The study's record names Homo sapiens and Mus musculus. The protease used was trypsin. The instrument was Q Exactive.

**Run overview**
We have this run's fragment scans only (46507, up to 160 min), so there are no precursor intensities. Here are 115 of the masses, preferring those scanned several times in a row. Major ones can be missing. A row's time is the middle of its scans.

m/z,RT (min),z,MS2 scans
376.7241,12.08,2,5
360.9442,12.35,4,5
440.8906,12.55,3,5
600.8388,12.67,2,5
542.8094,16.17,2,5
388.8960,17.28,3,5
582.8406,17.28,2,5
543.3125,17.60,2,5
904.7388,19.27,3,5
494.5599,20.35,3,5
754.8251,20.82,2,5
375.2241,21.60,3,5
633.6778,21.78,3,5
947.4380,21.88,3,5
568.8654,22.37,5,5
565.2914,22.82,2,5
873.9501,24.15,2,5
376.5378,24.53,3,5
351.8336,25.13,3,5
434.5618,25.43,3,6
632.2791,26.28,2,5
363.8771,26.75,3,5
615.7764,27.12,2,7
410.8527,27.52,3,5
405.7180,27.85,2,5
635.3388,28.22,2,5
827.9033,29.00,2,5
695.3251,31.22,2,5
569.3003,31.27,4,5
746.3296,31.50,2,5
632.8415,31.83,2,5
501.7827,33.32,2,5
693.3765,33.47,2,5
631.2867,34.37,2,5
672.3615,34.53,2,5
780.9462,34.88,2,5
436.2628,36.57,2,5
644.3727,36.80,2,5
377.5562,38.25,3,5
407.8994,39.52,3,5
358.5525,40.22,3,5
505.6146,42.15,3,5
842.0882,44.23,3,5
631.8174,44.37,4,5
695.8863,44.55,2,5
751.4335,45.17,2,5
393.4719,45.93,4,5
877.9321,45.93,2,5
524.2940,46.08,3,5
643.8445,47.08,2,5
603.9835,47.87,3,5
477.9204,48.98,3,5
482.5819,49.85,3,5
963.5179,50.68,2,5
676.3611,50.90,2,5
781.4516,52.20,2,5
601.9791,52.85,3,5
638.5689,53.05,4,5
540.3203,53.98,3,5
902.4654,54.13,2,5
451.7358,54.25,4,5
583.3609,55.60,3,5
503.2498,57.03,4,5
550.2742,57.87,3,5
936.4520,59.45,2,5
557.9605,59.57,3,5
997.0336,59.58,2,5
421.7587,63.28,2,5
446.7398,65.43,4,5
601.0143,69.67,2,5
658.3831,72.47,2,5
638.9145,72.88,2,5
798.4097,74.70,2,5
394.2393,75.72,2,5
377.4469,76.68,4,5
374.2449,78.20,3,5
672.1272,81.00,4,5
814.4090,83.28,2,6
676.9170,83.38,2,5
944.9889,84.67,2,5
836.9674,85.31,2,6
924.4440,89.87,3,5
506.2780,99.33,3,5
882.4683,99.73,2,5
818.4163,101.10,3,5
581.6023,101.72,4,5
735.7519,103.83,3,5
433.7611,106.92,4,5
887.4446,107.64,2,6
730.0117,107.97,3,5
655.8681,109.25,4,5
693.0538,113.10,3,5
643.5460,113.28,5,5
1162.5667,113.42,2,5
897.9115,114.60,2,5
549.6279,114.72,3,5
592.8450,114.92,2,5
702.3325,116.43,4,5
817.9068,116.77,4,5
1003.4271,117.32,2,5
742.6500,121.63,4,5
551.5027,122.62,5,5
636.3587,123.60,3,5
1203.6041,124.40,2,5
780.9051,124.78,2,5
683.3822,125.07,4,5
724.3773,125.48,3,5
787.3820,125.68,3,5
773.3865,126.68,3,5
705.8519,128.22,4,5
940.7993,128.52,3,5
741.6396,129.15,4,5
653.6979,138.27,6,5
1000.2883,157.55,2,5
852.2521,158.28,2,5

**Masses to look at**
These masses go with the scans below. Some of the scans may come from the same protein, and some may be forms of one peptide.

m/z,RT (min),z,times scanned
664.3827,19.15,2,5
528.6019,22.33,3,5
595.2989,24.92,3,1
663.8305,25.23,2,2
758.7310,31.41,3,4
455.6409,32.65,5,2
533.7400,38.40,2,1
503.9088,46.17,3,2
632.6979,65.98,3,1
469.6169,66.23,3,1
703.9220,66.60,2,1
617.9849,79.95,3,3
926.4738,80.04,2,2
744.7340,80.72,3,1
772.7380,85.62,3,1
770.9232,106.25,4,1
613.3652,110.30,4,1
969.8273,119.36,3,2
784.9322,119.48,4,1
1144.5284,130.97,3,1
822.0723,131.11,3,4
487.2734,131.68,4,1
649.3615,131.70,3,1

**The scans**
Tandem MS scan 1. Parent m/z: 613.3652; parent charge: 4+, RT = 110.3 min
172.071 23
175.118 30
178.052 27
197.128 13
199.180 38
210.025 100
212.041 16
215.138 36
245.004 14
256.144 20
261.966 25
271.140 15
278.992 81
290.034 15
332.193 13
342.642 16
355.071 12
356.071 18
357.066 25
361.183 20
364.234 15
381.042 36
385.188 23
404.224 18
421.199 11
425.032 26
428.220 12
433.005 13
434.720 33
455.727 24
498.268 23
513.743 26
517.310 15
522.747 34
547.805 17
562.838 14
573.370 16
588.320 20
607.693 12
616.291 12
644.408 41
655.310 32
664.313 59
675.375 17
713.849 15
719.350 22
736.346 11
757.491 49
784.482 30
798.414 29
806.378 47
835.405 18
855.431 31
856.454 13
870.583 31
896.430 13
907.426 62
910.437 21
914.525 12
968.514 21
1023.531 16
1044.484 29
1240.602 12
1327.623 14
Peak assignments: none
Best hit: unidentified

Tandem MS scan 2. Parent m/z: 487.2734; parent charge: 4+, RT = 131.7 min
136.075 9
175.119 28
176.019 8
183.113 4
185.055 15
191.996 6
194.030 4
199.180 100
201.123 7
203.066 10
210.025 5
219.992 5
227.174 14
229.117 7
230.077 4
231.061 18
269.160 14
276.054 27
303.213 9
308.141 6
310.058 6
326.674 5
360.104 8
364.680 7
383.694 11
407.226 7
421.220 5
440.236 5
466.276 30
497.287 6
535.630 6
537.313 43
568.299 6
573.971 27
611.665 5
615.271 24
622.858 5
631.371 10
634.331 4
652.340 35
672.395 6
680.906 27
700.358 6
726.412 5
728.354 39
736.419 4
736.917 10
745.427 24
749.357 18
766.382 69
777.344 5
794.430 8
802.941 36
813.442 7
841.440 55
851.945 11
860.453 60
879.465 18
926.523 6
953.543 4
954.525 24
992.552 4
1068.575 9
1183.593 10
Peak assignments:
* 199.180 = a2+
* 766.382 = y6+
* 860.453 = y14++
* 841.440 = b7+
* 537.313 = y4+
* 802.941 = y13++
* 652.340 = y5+
* 466.276 = y3+
* 175.119 = y1+
* 573.971 = y14+++
* 680.906 = y11++
* 954.525 = b8+
* 745.427 = y12++
* 231.061 = internal DD
* 879.465 = y7+
* 749.357 = y6-NH3+
* 227.174 = b2+
* 269.160 = y4++
* 851.945 = y14-NH3++
* 383.694 = y6++
* 631.371 = y10++
* 736.917 = y12-NH3++
* 203.066 = internal DD-CO
* 303.213 = y2+
* 136.075 = imm(Y)
* 794.430 = y13-NH3++
* 360.104 = internal DDE
* 813.442 = a7+
* 229.117 = internal ID
* 201.123 = internal ID-CO
* 497.287 = y12+++
* 926.523 = a8+
* 535.630 = y13+++
* 672.395 = y11-NH3++
* 622.858 = y10-NH3++
* 440.236 = y7++
* 421.220 = b7++
* 611.665 = y15+++
* 326.674 = y5++
* 634.331 = y5-H2O+
* 230.077 = internal ND
* 736.419 = y12-H2O++
* 992.552 = y8+
Best hit: LIDDEVRILINDAYKR (confident, 99%)

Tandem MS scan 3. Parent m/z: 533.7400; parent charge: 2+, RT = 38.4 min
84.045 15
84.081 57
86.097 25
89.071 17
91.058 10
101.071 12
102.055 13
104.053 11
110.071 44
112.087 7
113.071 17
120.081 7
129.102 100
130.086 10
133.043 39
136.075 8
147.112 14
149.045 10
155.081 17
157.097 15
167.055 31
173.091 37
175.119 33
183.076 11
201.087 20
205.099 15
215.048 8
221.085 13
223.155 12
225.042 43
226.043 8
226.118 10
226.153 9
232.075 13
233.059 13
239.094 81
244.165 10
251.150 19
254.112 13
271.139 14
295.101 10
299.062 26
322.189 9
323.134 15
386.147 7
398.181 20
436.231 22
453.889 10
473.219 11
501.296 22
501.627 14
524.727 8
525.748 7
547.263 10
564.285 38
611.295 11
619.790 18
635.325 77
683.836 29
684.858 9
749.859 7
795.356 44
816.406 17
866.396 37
Peak assignments:
* 635.325 = y5+
* 795.356 = y6+
* 133.043 = imm(C(cam))
* 564.285 = y4+
* 866.396 = y7+
* 173.091 = a2+
* 175.119 = y1+
* 436.231 = y3+
* 201.087 = b2+
* 398.181 = y6++
* 84.045 = imm(E-H2O)
* 254.112 = b3-H2O+
* 102.055 = a1+
* 101.071 = imm(Q)
* 183.076 = b2-H2O+
* 547.263 = y4-NH3+
* 322.189 = y2+
* 524.727 = precursor-H2O++
* 112.087 = imm(R-NH3)
* 120.081 = imm(F)
Best hit: EAAC[Carbamidomethyl]AQNFR (confident, 99%)

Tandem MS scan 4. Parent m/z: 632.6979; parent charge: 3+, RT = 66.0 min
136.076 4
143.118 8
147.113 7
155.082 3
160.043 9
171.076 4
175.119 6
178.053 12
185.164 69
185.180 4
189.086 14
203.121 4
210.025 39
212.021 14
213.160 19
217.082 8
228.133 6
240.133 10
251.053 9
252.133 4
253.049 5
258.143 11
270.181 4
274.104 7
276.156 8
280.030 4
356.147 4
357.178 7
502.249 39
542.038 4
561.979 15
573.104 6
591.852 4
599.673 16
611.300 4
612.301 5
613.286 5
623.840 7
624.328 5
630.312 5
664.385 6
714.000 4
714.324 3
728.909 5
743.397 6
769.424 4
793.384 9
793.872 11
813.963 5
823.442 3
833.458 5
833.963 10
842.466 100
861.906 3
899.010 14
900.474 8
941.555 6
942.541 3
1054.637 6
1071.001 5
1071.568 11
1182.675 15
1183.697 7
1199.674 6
Peak assignments:
* 842.466 = y7+
* 185.164 = a2+
* 502.249 = y4+
* 213.160 = b2+
* 599.673 = y16+++
* 561.979 = y15+++
* 899.010 = y16++
* 1071.568 = y9+
* 258.143 = y2-H2O+
* 833.963 = y15-NH3++
* 276.156 = y2+
* 357.178 = internal GGLE
* 147.113 = y1+
* 1199.674 = y10+
* 1054.637 = b10+
* 664.385 = y11++
* 228.133 = internal QV
* 743.397 = y6+
* 613.286 = y5-NH3+
* 833.458 = y15-H2O++
* 612.301 = y5-H2O+
* 813.963 = y14++
* 630.312 = y5+
* 728.909 = y12++
* 356.147 = internal PEE
* 270.181 = b3+
Best hit: VIGGLEKKTQVLQPEEK (confident, 99%)

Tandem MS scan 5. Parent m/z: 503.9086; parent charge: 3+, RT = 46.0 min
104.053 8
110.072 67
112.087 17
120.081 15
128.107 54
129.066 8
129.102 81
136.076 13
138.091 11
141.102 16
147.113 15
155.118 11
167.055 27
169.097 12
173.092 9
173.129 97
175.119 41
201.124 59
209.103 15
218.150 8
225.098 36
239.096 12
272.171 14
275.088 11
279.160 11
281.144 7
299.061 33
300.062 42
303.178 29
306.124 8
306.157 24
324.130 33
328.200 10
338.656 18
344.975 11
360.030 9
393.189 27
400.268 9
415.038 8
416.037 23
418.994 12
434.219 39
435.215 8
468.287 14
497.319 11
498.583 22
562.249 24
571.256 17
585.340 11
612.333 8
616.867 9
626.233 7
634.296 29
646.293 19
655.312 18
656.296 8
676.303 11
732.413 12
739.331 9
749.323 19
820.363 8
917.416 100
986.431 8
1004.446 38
Peak assignments:
* 917.416 = y9+
* 173.129 = a2+
* 110.072 = imm(H)
* 201.124 = b2+
* 175.119 = y1+
* 434.219 = y4+
* 1004.446 = y10+
* 225.098 = internal HS
* 634.296 = y6+
* 303.178 = y3+
* 393.189 = internal PAHS
* 306.157 = internal PAH
* 562.249 = y11-H2O++
* 646.293 = y13-H2O++
* 749.323 = y7+
* 571.256 = y11++
* 112.087 = imm(R-NH3)
* 141.102 = internal PA-CO
* 209.103 = y4-NH3++
* 169.097 = internal PA
* 820.363 = y8+
* 129.066 = internal GA
* 104.053 = imm(M)
* 986.431 = y10-H2O+
Best hit: VTPAHSPADAEMGAR (confident, 99%)

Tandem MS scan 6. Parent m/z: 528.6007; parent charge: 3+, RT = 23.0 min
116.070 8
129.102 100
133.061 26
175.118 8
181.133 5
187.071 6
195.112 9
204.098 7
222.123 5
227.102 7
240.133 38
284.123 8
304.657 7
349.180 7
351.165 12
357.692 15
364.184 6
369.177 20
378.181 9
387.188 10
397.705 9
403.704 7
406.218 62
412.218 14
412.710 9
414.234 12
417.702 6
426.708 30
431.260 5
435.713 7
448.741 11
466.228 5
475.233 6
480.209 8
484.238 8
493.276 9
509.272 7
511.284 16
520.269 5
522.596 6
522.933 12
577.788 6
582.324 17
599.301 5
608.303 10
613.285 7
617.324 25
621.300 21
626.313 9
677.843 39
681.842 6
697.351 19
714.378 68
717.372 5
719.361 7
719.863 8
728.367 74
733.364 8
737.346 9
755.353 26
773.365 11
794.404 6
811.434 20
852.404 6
Peak assignments:
* 714.378 = y7+
* 406.218 = y8++
* 240.133 = b2-H2O+
* 426.708 = b7-H2O++
* 133.061 = y1+
* 755.353 = b6-H2O+
* 617.324 = y6+
* 811.434 = y8+
* 369.177 = b3-H2O+
* 697.351 = y7-NH3+
* 582.324 = internal PGEKVA
* 511.284 = internal PGEKV
* 357.692 = y7++
* 412.218 = internal PGEK
* 414.234 = y4-NH3+
* 773.365 = b6+
* 387.188 = b3+
* 195.112 = internal PP
* 378.181 = b6-H2O++
* 397.705 = y8-NH3++
* 626.313 = b5-H2O+
* 719.863 = y13-NH3++ iso1
* 484.238 = b8++
* 284.123 = internal PGE
* 204.098 = y2+
* 349.180 = y7-NH3++
* 227.102 = internal EP
* 509.272 = internal PPGEK
* 435.713 = b7++
* 719.361 = y13-NH3++
* 794.404 = y8-NH3+
* 852.404 = b7-H2O+
* 522.596 = precursor-H2O+++
* 475.233 = b8-H2O++
* 681.842 = b12-H2O++
* 187.071 = y2-NH3+
* 717.372 = b13-H2O++
* 431.260 = y4+
Best hit: EKEKEEPPGEKVAN (confident, 99%)

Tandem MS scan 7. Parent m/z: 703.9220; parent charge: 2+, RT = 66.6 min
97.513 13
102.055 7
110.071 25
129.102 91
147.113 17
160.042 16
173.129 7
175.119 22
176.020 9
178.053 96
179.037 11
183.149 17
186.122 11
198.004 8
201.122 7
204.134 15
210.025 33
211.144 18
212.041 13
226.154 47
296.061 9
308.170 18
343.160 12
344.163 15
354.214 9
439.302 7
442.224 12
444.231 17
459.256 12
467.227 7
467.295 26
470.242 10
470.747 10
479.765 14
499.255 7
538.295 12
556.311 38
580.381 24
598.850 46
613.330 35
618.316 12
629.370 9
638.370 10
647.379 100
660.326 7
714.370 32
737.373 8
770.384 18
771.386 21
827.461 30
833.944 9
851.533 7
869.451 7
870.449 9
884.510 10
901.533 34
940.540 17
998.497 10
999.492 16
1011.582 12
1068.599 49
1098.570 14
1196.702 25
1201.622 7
Peak assignments:
* 647.379 = y14++
* 129.102 = y1-H2O+
* 1068.599 = y12+
* 226.154 = internal PK
* 598.850 = y13++
* 556.311 = y6+
* 613.330 = y7+
* 714.370 = y8+
* 827.461 = y9+
* 467.295 = b5+
* 1196.702 = y13+
* 580.381 = b6+
* 211.144 = b2+
* 940.540 = y10+
* 147.113 = y1+
* 183.149 = a2+
* 204.134 = y2+
* 459.256 = y5+
* 1011.582 = y11+
* 538.295 = y6-H2O+
* 186.122 = y2-H2O+
* 638.370 = y14-H2O++
* 354.214 = internal PKGA
* 851.533 = b9+
* 439.302 = a5+
Best hit: IPKGAILTGPPGTGK (confident, 99%)

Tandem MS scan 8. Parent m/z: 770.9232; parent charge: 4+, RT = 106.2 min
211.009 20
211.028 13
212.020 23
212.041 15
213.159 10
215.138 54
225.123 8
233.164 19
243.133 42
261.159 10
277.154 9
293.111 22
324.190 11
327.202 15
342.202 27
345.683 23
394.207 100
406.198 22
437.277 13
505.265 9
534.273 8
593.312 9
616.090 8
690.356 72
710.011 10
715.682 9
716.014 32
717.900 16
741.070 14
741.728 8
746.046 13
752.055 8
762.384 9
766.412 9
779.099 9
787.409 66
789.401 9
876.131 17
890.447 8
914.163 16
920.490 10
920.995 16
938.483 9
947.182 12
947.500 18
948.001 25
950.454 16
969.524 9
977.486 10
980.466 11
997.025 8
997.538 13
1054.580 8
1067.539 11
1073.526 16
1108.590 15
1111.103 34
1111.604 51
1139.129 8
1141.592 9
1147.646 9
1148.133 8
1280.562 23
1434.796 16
Peak assignments:
* 394.207 = y7++
* 690.356 = y6+
* 787.409 = y7+
* 215.138 = a2+
* 1111.604 = y21++ iso1
* 243.133 = b2+
* 1111.103 = y21++
* 342.202 = b3+
* 948.001 = y18++
* 345.683 = y6++
* 293.111 = internal YE
* 406.198 = internal LYE
* 876.131 = y24+++
* 920.995 = b16++
* 327.202 = internal PTK
* 741.070 = y21+++
* 997.538 = y9+
* 437.277 = b4-H2O+
* 324.190 = b3-H2O+
* 213.159 = internal LV
* 1147.646 = b21++
* 277.154 = internal LY
* 766.412 = precursor-H2O++++
* 505.265 = internal VLYE
* 1141.592 = y11+
* 593.312 = y5+
* 969.524 = b27+++
* 1139.129 = b21-NH3++
* 225.123 = b2-H2O+
* 1054.580 = y10+
Best hit: ELVLYEIPTKPGEKKDVSGPLPPAYSPR (fairly confident, 90%)

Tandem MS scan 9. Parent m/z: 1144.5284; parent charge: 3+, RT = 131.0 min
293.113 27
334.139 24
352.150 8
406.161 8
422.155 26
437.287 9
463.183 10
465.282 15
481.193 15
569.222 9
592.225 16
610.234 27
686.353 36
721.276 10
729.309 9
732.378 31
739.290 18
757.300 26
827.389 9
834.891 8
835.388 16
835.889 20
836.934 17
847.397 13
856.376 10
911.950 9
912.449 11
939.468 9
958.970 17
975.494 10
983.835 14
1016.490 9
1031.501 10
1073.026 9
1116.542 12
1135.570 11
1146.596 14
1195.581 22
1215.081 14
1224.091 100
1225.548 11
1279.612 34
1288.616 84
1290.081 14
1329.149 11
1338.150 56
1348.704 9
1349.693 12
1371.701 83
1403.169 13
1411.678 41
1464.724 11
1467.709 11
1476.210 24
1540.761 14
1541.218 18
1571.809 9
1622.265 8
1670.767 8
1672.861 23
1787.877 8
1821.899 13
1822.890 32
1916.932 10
Peak assignments:
* 1224.091 = y22++
* 1288.616 = y23++
* 1371.701 = y11+
* 1338.150 = y24++
* 1411.678 = y25++
* 686.353 = y11++
* 1279.612 = y23-H2O++
* 732.378 = y5+
* 610.234 = b5+
* 293.113 = internal YE
* 757.300 = b6+
* 422.155 = internal YEE
* 1476.210 = y26++
* 334.139 = b3-H2O+
* 1672.861 = y14+
* 1195.581 = y21++
* 739.290 = b6-H2O+
* 836.934 = y14++
* 958.970 = y16++
* 592.225 = b5-H2O+
* 481.193 = b4+
* 1215.081 = y22-H2O++
* 1403.169 = y25-NH3++
* 847.397 = y6+
* 1116.542 = y19++
* 1329.149 = y24-H2O++
* 856.376 = b7+
* 463.183 = b4-H2O+
* 1916.932 = y16+
* 975.494 = y7+
* 569.222 = internal YEEF
* 729.309 = a6+
* 1571.809 = y13+
* 1073.026 = y18++
* 1016.490 = y17++
* 406.161 = internal EEF
* 1622.265 = y28++
* 352.150 = b3+
* 1787.877 = y15+
Best hit: STYEEFVEGTGSLDEDTSLPEGLKDWNKER (confident, 99%)

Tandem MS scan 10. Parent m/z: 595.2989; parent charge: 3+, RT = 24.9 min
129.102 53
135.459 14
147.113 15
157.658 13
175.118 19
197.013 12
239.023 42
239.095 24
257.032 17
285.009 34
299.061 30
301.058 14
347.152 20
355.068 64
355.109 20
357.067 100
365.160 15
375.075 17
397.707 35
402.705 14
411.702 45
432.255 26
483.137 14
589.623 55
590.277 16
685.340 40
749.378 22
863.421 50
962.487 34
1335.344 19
Peak assignments:
* 589.623 = precursor-NH3+++
* 863.421 = y8+
* 411.702 = b9++
* 685.340 = b8+
* 962.487 = y9+
* 432.255 = y4+
* 749.378 = y7+
* 175.118 = y1+
Best hit: RASGAGGQHVNTTDSAVR (fairly confident, 90%)

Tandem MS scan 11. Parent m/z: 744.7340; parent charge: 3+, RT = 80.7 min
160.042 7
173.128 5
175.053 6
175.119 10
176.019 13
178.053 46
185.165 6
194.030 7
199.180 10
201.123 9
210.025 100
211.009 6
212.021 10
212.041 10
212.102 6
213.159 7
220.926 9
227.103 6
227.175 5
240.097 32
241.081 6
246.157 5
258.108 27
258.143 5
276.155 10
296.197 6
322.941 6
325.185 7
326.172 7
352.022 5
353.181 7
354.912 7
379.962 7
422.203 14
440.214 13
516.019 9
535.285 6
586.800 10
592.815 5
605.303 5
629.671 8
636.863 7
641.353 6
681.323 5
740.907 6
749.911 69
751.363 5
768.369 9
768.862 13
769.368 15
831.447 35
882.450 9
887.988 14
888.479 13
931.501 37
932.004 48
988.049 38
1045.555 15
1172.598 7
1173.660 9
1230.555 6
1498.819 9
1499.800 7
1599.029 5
Peak assignments:
* 749.911 = y13++
* 932.004 = y16++ iso1
* 988.049 = y17++
* 931.501 = y16++
* 831.447 = y14++
* 240.097 = b2-H2O+
* 258.108 = b2+
* 1045.555 = y9+
* 887.988 = y15++
* 440.214 = b4-H2O+
* 276.155 = y2+
* 1173.660 = y10+
* 1498.819 = y13+
* 353.181 = b3-H2O+
* 326.172 = internal PEV
* 636.863 = y11++
* 241.081 = b2-NH3+
* 740.907 = y13-H2O++
* 258.143 = y2-H2O+
Best hit: EQISLYPEVKGEIARKDEK (confident, 99%)

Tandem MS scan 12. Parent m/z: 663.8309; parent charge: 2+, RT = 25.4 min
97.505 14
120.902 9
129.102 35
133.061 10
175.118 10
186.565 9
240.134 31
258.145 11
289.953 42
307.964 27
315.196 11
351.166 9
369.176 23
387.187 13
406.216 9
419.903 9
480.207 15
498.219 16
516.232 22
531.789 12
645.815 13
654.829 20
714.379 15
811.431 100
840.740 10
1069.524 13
Relative to scan 6, this peptide measures about 257.13 Da lighter. Shared peaks include scan 6's b3+, y1+, y7+, y8+ and y8++. Moved by the same mass: scan 6's b6+ to 516.232 (b4+ here).
Peak assignments:
* 811.431 = y8+
* 240.134 = b2-H2O+
* 369.176 = b3-H2O+
* 516.232 = b4+
* 654.829 = precursor-H2O++
* 498.219 = b4-H2O+
* 714.379 = y7+
* 1069.524 = y10+
* 387.187 = b3+
* 258.145 = b2+
* 133.061 = y1+
* 406.216 = y8++
Best hit: EKEEPPGEKVAN (fairly confident, 90%)

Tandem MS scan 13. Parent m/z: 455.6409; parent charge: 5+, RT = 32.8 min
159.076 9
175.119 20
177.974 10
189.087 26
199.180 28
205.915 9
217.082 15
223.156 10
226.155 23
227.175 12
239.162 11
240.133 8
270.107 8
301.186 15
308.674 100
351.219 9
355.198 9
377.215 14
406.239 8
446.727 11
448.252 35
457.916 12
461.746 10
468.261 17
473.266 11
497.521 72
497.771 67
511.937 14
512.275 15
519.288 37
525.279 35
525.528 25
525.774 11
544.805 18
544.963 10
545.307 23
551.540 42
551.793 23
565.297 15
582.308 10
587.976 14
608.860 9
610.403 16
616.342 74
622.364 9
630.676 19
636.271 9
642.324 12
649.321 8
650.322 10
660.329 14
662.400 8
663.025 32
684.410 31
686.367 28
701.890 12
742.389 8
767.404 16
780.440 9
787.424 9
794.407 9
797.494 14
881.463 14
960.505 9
Peak assignments:
* 308.674 = y6++
* 616.342 = y6+
* 519.288 = y5+
* 448.252 = y4+
* 663.025 = y18+++
* 545.307 = y10++ iso1
* 175.119 = y1+
* 630.676 = y17+++
* 544.805 = y10++
* 468.261 = y13+++
* 767.404 = y14++
* 512.275 = y14+++ iso1
* 587.976 = y16+++
* 511.937 = y14+++
* 377.215 = y3+
* 881.463 = y16++
* 701.890 = y13++
* 642.324 = internal PKEVMG
* 544.963 = y15+++
* 960.505 = y9+
* 159.076 = b2+
* 355.198 = internal EPK
* 608.860 = y11++
* 406.239 = y11+++
* 649.321 = b12-NH3++
* 240.133 = internal PAA
* 270.107 = b3-H2O+
Best hit: ASEPKEVMGEKKESKPAATTR (confident, 99%)

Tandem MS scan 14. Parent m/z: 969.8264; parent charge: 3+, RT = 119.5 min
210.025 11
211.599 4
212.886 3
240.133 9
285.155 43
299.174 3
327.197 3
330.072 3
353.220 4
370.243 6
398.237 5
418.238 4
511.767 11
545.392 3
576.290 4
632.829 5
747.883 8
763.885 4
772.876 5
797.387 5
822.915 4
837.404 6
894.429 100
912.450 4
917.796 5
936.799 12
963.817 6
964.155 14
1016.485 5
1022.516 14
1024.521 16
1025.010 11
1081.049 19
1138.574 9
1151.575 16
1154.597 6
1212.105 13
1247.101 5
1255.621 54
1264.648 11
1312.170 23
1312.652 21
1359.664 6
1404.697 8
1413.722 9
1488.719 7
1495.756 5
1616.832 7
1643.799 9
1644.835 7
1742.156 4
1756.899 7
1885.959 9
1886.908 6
Peak assignments:
* 894.429 = y8+
* 1255.621 = y22++
* 285.155 = b3+
* 1312.170 = y23++
* 1081.049 = y19++
* 1024.521 = y18++
* 1151.575 = y10+
* 1022.516 = y9+
* 964.155 = precursor-NH3+++
* 1212.105 = y21++
* 936.799 = y25+++
* 1264.648 = y11+
* 511.767 = y9++
* 1643.799 = b15+
* 1413.722 = b13+
* 1138.574 = y20++
* 1885.959 = b17+
* 747.883 = y13++
* 1404.697 = y25++
* 1756.899 = b16+
* 370.243 = a4+
* 963.817 = precursor-H2O+++
* 398.237 = b4+
* 772.876 = b14++
* 632.829 = y11++
* 1247.101 = y22-NH3++
* 917.796 = y24+++
* 797.387 = y7+
* 763.885 = b14-H2O++
* 418.238 = y4+
* 576.290 = y10++
Best hit: VGQISFDLPRQGDMVLEKPYSEATAR (confident, 99%)

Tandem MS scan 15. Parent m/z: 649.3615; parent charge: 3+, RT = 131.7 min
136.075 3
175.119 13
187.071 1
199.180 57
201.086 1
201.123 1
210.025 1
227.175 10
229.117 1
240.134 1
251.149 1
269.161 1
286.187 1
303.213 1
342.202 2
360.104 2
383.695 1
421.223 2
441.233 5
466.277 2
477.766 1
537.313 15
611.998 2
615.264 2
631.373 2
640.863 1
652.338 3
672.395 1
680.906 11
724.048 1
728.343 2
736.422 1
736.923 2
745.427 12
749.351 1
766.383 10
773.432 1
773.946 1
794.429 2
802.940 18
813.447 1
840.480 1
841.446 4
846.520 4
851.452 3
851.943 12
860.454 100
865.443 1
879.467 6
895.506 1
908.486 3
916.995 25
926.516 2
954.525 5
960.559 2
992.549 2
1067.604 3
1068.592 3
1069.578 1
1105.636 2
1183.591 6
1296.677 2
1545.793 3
Same neutral mass as scan 2, at another charge and at about the same time. Shared peaks include that scan's y6++, y7+, y8+, y10++, y11++, y12++, y13++ and y14++.
Peak assignments:
* 860.454 = y14++
* 199.180 = a2+
* 916.995 = y15++
* 802.940 = y13++
* 537.313 = y4+
* 175.119 = y1+
* 745.427 = y12++
* 851.943 = y14-NH3++
* 680.906 = y11++
* 227.175 = b2+
* 766.383 = y6+
* 879.467 = y7+
* 954.525 = b8+
* 841.446 = b7+
* 652.338 = y5+
* 1067.604 = b9+
* 136.075 = imm(Y)
* 851.452 = y14-H2O++
* 908.486 = y15-NH3++
* 631.373 = y10++
* 992.549 = y8+
* 466.277 = y3+
* 1105.636 = y9+
* 736.923 = y12-H2O++ iso1
* 421.223 = b7++
* 794.429 = y13-NH3++
* 360.104 = internal DDE
* 342.202 = b3+
* 187.071 = internal DA
* 201.123 = internal ID-CO
* 477.766 = b8++
* 736.422 = y12-H2O++
* 303.213 = y2+
* 229.117 = internal ID
* 383.695 = y6++
* 813.447 = a7+
* 269.161 = y4++
* 749.351 = y6-NH3+
* 286.187 = y2-NH3+
* 672.395 = y11-NH3++
Best hit: LIDDEVRILINDAYKR (confident, 99%)

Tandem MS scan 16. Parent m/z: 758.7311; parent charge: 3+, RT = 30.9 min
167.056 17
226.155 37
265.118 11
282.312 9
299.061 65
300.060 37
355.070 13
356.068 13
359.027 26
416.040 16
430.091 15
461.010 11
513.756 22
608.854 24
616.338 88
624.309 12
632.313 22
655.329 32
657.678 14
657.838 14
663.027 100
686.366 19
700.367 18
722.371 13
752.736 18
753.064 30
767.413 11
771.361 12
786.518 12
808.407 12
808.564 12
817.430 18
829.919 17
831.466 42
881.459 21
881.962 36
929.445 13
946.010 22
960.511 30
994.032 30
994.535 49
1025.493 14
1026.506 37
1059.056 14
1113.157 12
The same neutral mass as scan 13, at another charge, but 2 min earlier. Recurring here: that scan's y6+, y9+, y11++, y14++, y16++ and y18+++.
Peak assignments:
* 663.027 = y18+++
* 616.338 = y6+
* 994.535 = y18++ iso1
* 831.466 = y8+
* 881.962 = y16++ iso1
* 994.032 = y18++
* 960.511 = y9+
* 753.064 = precursor-NH3+++
* 608.854 = y11++
* 881.459 = y16++
* 752.736 = precursor-H2O+++
* 829.919 = b15++
* 657.838 = b12++
* 722.371 = b13++
* 929.445 = b9+
* 624.309 = b6-H2O+
* 767.413 = y14++
Best hit: ASEPKEVMGEKKESKPAATTR (fairly confident, 90%)

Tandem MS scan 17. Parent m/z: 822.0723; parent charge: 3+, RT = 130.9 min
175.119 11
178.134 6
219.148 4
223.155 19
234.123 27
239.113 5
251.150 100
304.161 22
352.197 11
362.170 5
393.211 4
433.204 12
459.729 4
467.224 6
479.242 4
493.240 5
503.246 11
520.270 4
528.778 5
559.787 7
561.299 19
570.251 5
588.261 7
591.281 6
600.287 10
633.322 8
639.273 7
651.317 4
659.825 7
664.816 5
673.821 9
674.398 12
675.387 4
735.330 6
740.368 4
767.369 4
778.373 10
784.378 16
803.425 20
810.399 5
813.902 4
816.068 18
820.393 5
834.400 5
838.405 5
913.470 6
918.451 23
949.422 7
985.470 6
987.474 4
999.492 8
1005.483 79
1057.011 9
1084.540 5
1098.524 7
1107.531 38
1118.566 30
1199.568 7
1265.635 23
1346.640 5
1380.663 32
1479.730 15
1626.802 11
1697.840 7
Peak assignments: none
Best hit: unidentified

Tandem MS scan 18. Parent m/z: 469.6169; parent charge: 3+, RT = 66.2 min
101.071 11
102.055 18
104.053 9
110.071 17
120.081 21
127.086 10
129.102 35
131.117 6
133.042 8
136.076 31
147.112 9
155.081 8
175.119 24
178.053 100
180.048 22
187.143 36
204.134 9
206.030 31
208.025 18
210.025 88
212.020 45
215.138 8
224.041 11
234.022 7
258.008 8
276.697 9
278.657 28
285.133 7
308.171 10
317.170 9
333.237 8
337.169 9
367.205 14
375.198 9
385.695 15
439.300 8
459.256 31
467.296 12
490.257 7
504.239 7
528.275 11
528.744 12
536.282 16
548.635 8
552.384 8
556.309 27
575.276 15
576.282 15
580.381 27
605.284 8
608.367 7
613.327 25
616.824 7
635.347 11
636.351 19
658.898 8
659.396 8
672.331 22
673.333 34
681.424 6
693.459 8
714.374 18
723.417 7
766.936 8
Same neutral mass as scan 7, at another charge and at about the same time. Shared peaks include that scan's b5+, b6+, y1+, y2+, y5+, y6+, y7+ and y8+.
Peak assignments:
* 129.102 = y1-H2O+
* 459.256 = y5+
* 278.657 = y6++
* 580.381 = b6+
* 556.309 = y6+
* 613.327 = y7+
* 714.374 = y8+
* 467.296 = b5+
* 204.134 = y2+
* 147.112 = y1+
* 439.300 = a5+
* 552.384 = a6+
* 693.459 = b7+
Best hit: IPKGAILTGPPGTGK (confident, 99%)
Further peaks fit a co-eluting peptide: GIHVEVPPAEAER, 3+, precursor 468.58. Ions: y1+ 175.119, b3+ 308.171, y3+ 375.198, y4+ 504.239, b5+ 536.282, y5+ 575.276, b6+ 635.347, y6+ 672.331

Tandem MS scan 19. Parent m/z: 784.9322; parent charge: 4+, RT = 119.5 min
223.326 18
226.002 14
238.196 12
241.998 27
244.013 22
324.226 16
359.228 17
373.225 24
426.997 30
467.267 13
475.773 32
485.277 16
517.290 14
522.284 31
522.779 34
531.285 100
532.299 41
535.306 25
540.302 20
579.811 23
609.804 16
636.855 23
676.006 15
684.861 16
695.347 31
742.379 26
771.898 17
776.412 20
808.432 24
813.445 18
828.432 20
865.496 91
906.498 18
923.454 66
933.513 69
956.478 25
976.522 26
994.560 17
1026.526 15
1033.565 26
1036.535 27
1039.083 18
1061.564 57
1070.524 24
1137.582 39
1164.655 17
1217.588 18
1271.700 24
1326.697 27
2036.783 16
Peak assignments:
* 531.285 = b9++
* 865.496 = y9+
* 933.513 = b8+
* 1061.564 = b9+
* 532.299 = y6+
* 522.779 = b9-NH3++
* 522.284 = b9-H2O++
* 1326.697 = y13+
* 1033.565 = a9+
* 976.522 = y10-NH3+
* 535.306 = b4+
* 373.225 = b6++
* 1271.700 = b11+
* 579.811 = b10++
* 828.432 = y16++
* 540.302 = internal PLITD
* 771.898 = y15++
* 324.226 = internal LPL
* 517.290 = b4-H2O+
Best hit: QLRHPLMGQPLPLITDYAVQPHVGTGAVK (fairly confident, 90%)
Further peaks fit a co-eluting peptide: RLSQEQVDNFTLDINTAYAR, 3+, precursor 785.40. Ions: y6+ 695.347, b6+ 742.379, y7+ 808.432, y8+ 923.454, b8+ 956.478, y9+ 1036.535, b9+ 1070.524, y10+ 1137.582, b10+ 1217.588

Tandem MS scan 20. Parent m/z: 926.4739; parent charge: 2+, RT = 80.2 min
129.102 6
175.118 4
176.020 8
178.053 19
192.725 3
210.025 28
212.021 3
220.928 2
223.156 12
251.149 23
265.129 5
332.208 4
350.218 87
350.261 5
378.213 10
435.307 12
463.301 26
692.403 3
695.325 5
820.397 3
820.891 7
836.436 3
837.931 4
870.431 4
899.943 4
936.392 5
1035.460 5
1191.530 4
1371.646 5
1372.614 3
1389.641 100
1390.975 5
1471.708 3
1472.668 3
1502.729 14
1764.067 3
Peak assignments:
* 1389.641 = y12+
* 350.218 = b3+
* 463.301 = b4+
* 251.149 = internal HL
* 1502.729 = y13+
* 435.307 = a4+
* 223.156 = internal HL-CO
* 695.325 = y12++
* 1371.646 = y12-H2O+
* 1035.460 = y8+
* 936.392 = y7+
* 1191.530 = y10+
* 175.118 = y1+
* 332.208 = b3-H2O+
* 1372.614 = y12-NH3+
* 820.397 = y14++
Best hit: IVHLPTGVVSEC[Carbamidomethyl]QQER (fairly confident, 90%)

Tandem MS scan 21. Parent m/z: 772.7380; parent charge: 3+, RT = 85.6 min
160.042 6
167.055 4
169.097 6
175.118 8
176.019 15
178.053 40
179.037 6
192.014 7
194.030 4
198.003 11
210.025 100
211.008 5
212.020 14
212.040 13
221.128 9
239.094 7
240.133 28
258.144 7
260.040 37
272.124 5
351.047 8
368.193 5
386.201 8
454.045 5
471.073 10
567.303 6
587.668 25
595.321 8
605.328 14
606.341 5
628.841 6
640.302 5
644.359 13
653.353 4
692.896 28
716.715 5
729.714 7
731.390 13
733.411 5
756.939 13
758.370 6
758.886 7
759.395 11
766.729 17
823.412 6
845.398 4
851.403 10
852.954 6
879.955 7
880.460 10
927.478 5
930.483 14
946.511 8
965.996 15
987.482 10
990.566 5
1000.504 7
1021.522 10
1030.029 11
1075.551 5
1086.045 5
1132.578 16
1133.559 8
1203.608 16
Peak assignments:
* 240.133 = b2-H2O+
* 766.729 = precursor-H2O+++
* 1203.608 = y12+
* 1132.578 = y11+
* 965.996 = y19++
* 930.483 = y18++
* 731.390 = y7+
* 644.359 = y6+
* 1030.029 = y20++
* 880.460 = y17++ iso1
* 1021.522 = y20-NH3++
* 946.511 = y9+
* 386.201 = b3+
* 258.144 = b2+
* 758.886 = y15++
* 879.955 = y17++
* 729.714 = y21+++
* 1000.504 = b9+
* 823.412 = y16++
* 368.193 = b3-H2O+
* 1075.551 = y10+
* 653.353 = b6-H2O+
Best hit: EKQATLEAEIAGESKSPAESIK (confident, 99%)

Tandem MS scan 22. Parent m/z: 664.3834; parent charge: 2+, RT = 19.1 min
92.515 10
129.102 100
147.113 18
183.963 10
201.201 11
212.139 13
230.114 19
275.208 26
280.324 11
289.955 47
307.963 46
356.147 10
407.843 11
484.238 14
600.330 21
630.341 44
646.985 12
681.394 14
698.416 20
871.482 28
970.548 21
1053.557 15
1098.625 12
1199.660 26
Peak assignments:
* 129.102 = y1-H2O+
* 630.341 = y5+
* 871.482 = y7+
* 275.208 = y2+
* 1199.660 = y10+
* 970.548 = y8+
* 600.330 = y10++
* 698.416 = b6+
* 230.114 = internal TQ
* 147.113 = y1+
* 1053.557 = b9+
* 681.394 = b6-NH3+
* 484.238 = internal PEEK
* 212.139 = b2-H2O+
* 1098.625 = y9+
Best hit: KTQVLQPEEKK (confident, 99%)

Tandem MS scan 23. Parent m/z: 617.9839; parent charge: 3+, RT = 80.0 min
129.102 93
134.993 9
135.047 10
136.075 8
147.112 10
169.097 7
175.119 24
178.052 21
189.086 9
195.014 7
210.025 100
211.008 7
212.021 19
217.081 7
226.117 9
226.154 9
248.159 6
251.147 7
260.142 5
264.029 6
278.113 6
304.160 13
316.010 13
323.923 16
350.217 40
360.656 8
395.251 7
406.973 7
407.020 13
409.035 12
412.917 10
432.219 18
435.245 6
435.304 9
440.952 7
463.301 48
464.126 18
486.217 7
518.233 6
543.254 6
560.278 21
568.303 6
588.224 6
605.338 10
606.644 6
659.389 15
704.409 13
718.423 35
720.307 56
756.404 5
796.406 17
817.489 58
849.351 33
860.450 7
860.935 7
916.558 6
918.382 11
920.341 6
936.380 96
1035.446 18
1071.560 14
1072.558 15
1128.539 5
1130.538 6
The same neutral mass as scan 20, at another charge and at about the same time. Shared peaks include that scan's b3+, b4+, y1+, y7+ and y8+.
Peak assignments:
* 936.380 = y7+
* 817.489 = b8+
* 720.307 = y5+
* 463.301 = b4+
* 350.217 = b3+
* 718.423 = b7+
* 849.351 = y6+
* 175.119 = y1+
* 560.278 = y4+
* 1035.446 = y8+
* 432.219 = y3+
* 304.160 = y2+
* 918.382 = y7-H2O+
* 189.086 = internal SE-CO
* 435.304 = a4+
* 360.656 = y5++
* 251.147 = internal HL
* 217.081 = internal SE
* 518.233 = y8++
* 916.558 = b9+
* 543.254 = y4-NH3+
Best hit: IVHLPTGVVSEC[Carbamidomethyl]QQER (confident, 99%)

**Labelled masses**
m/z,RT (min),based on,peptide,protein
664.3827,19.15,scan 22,KTQVLQPEEKK,AFG3L2
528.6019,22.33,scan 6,EKEKEEPPGEKVAN,AFG3L2
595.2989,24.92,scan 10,RASGAGGQHVNTTDSAVR,MTRF1L
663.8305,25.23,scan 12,EKEEPPGEKVAN,AFG3L2
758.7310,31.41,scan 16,ASEPKEVMGEKKESKPAATTR,AFG3L2
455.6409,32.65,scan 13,ASEPKEVMGEKKESKPAATTR,AFG3L2
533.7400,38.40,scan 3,EAAC[Carbamidomethyl]AQNFR,COQ8B
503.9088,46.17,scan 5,VTPAHSPADAEMGAR,VARS2
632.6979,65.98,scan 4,VIGGLEKKTQVLQPEEK,AFG3L2
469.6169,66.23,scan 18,IPKGAILTGPPGTGK,AFG3L2
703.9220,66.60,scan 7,IPKGAILTGPPGTGK,AFG3L2
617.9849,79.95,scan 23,IVHLPTGVVSEC[Carbamidomethyl]QQER,MTRF1L
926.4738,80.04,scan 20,IVHLPTGVVSEC[Carbamidomethyl]QQER,MTRF1L
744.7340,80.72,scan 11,EQISLYPEVKGEIARKDEK,NDUFAF4
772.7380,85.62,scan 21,EKQATLEAEIAGESKSPAESIK,VARS2
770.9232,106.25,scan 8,ELVLYEIPTKPGEKKDVSGPLPPAYSPR,VARS2
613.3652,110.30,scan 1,unknown,-
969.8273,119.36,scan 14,VGQISFDLPRQGDMVLEKPYSEATAR,AFG3L2
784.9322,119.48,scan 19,QLRHPLMGQPLPLITDYAVQPHVGTGAVK,VARS2
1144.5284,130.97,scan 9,STYEEFVEGTGSLDEDTSLPEGLKDWNKER,AFG3L2
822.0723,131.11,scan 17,unknown,-
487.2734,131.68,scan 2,LIDDEVRILINDAYKR,AFG3L2
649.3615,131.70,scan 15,LIDDEVRILINDAYKR,AFG3L2

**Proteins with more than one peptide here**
- Scans 2, 4, 6, 7, 9, 12, 13, 14, 15, 16, 18 and 22: 9 peptides of Mitochondrial inner membrane m-AAA protease component AFG3L2 (AFG3L2, Q9Y4W6). These scans cover residues 86-106, 340-354, 552-569, 670-711 and 754-797 of its 797 residues.
- Scans 5, 8, 19 and 21: 4 peptides of Valine--tRNA ligase, mitochondrial (VARS2, Q5ST30). These scans cover residues 53-74, 80-107 and 364-407 of its 1063 residues.
- Scans 10, 20 and 23: 2 peptides of Peptide chain release factor 1-like, mitochondrial (MTRF1L, Q9UGC7). These scans cover residues 245-278 of its 380 residues.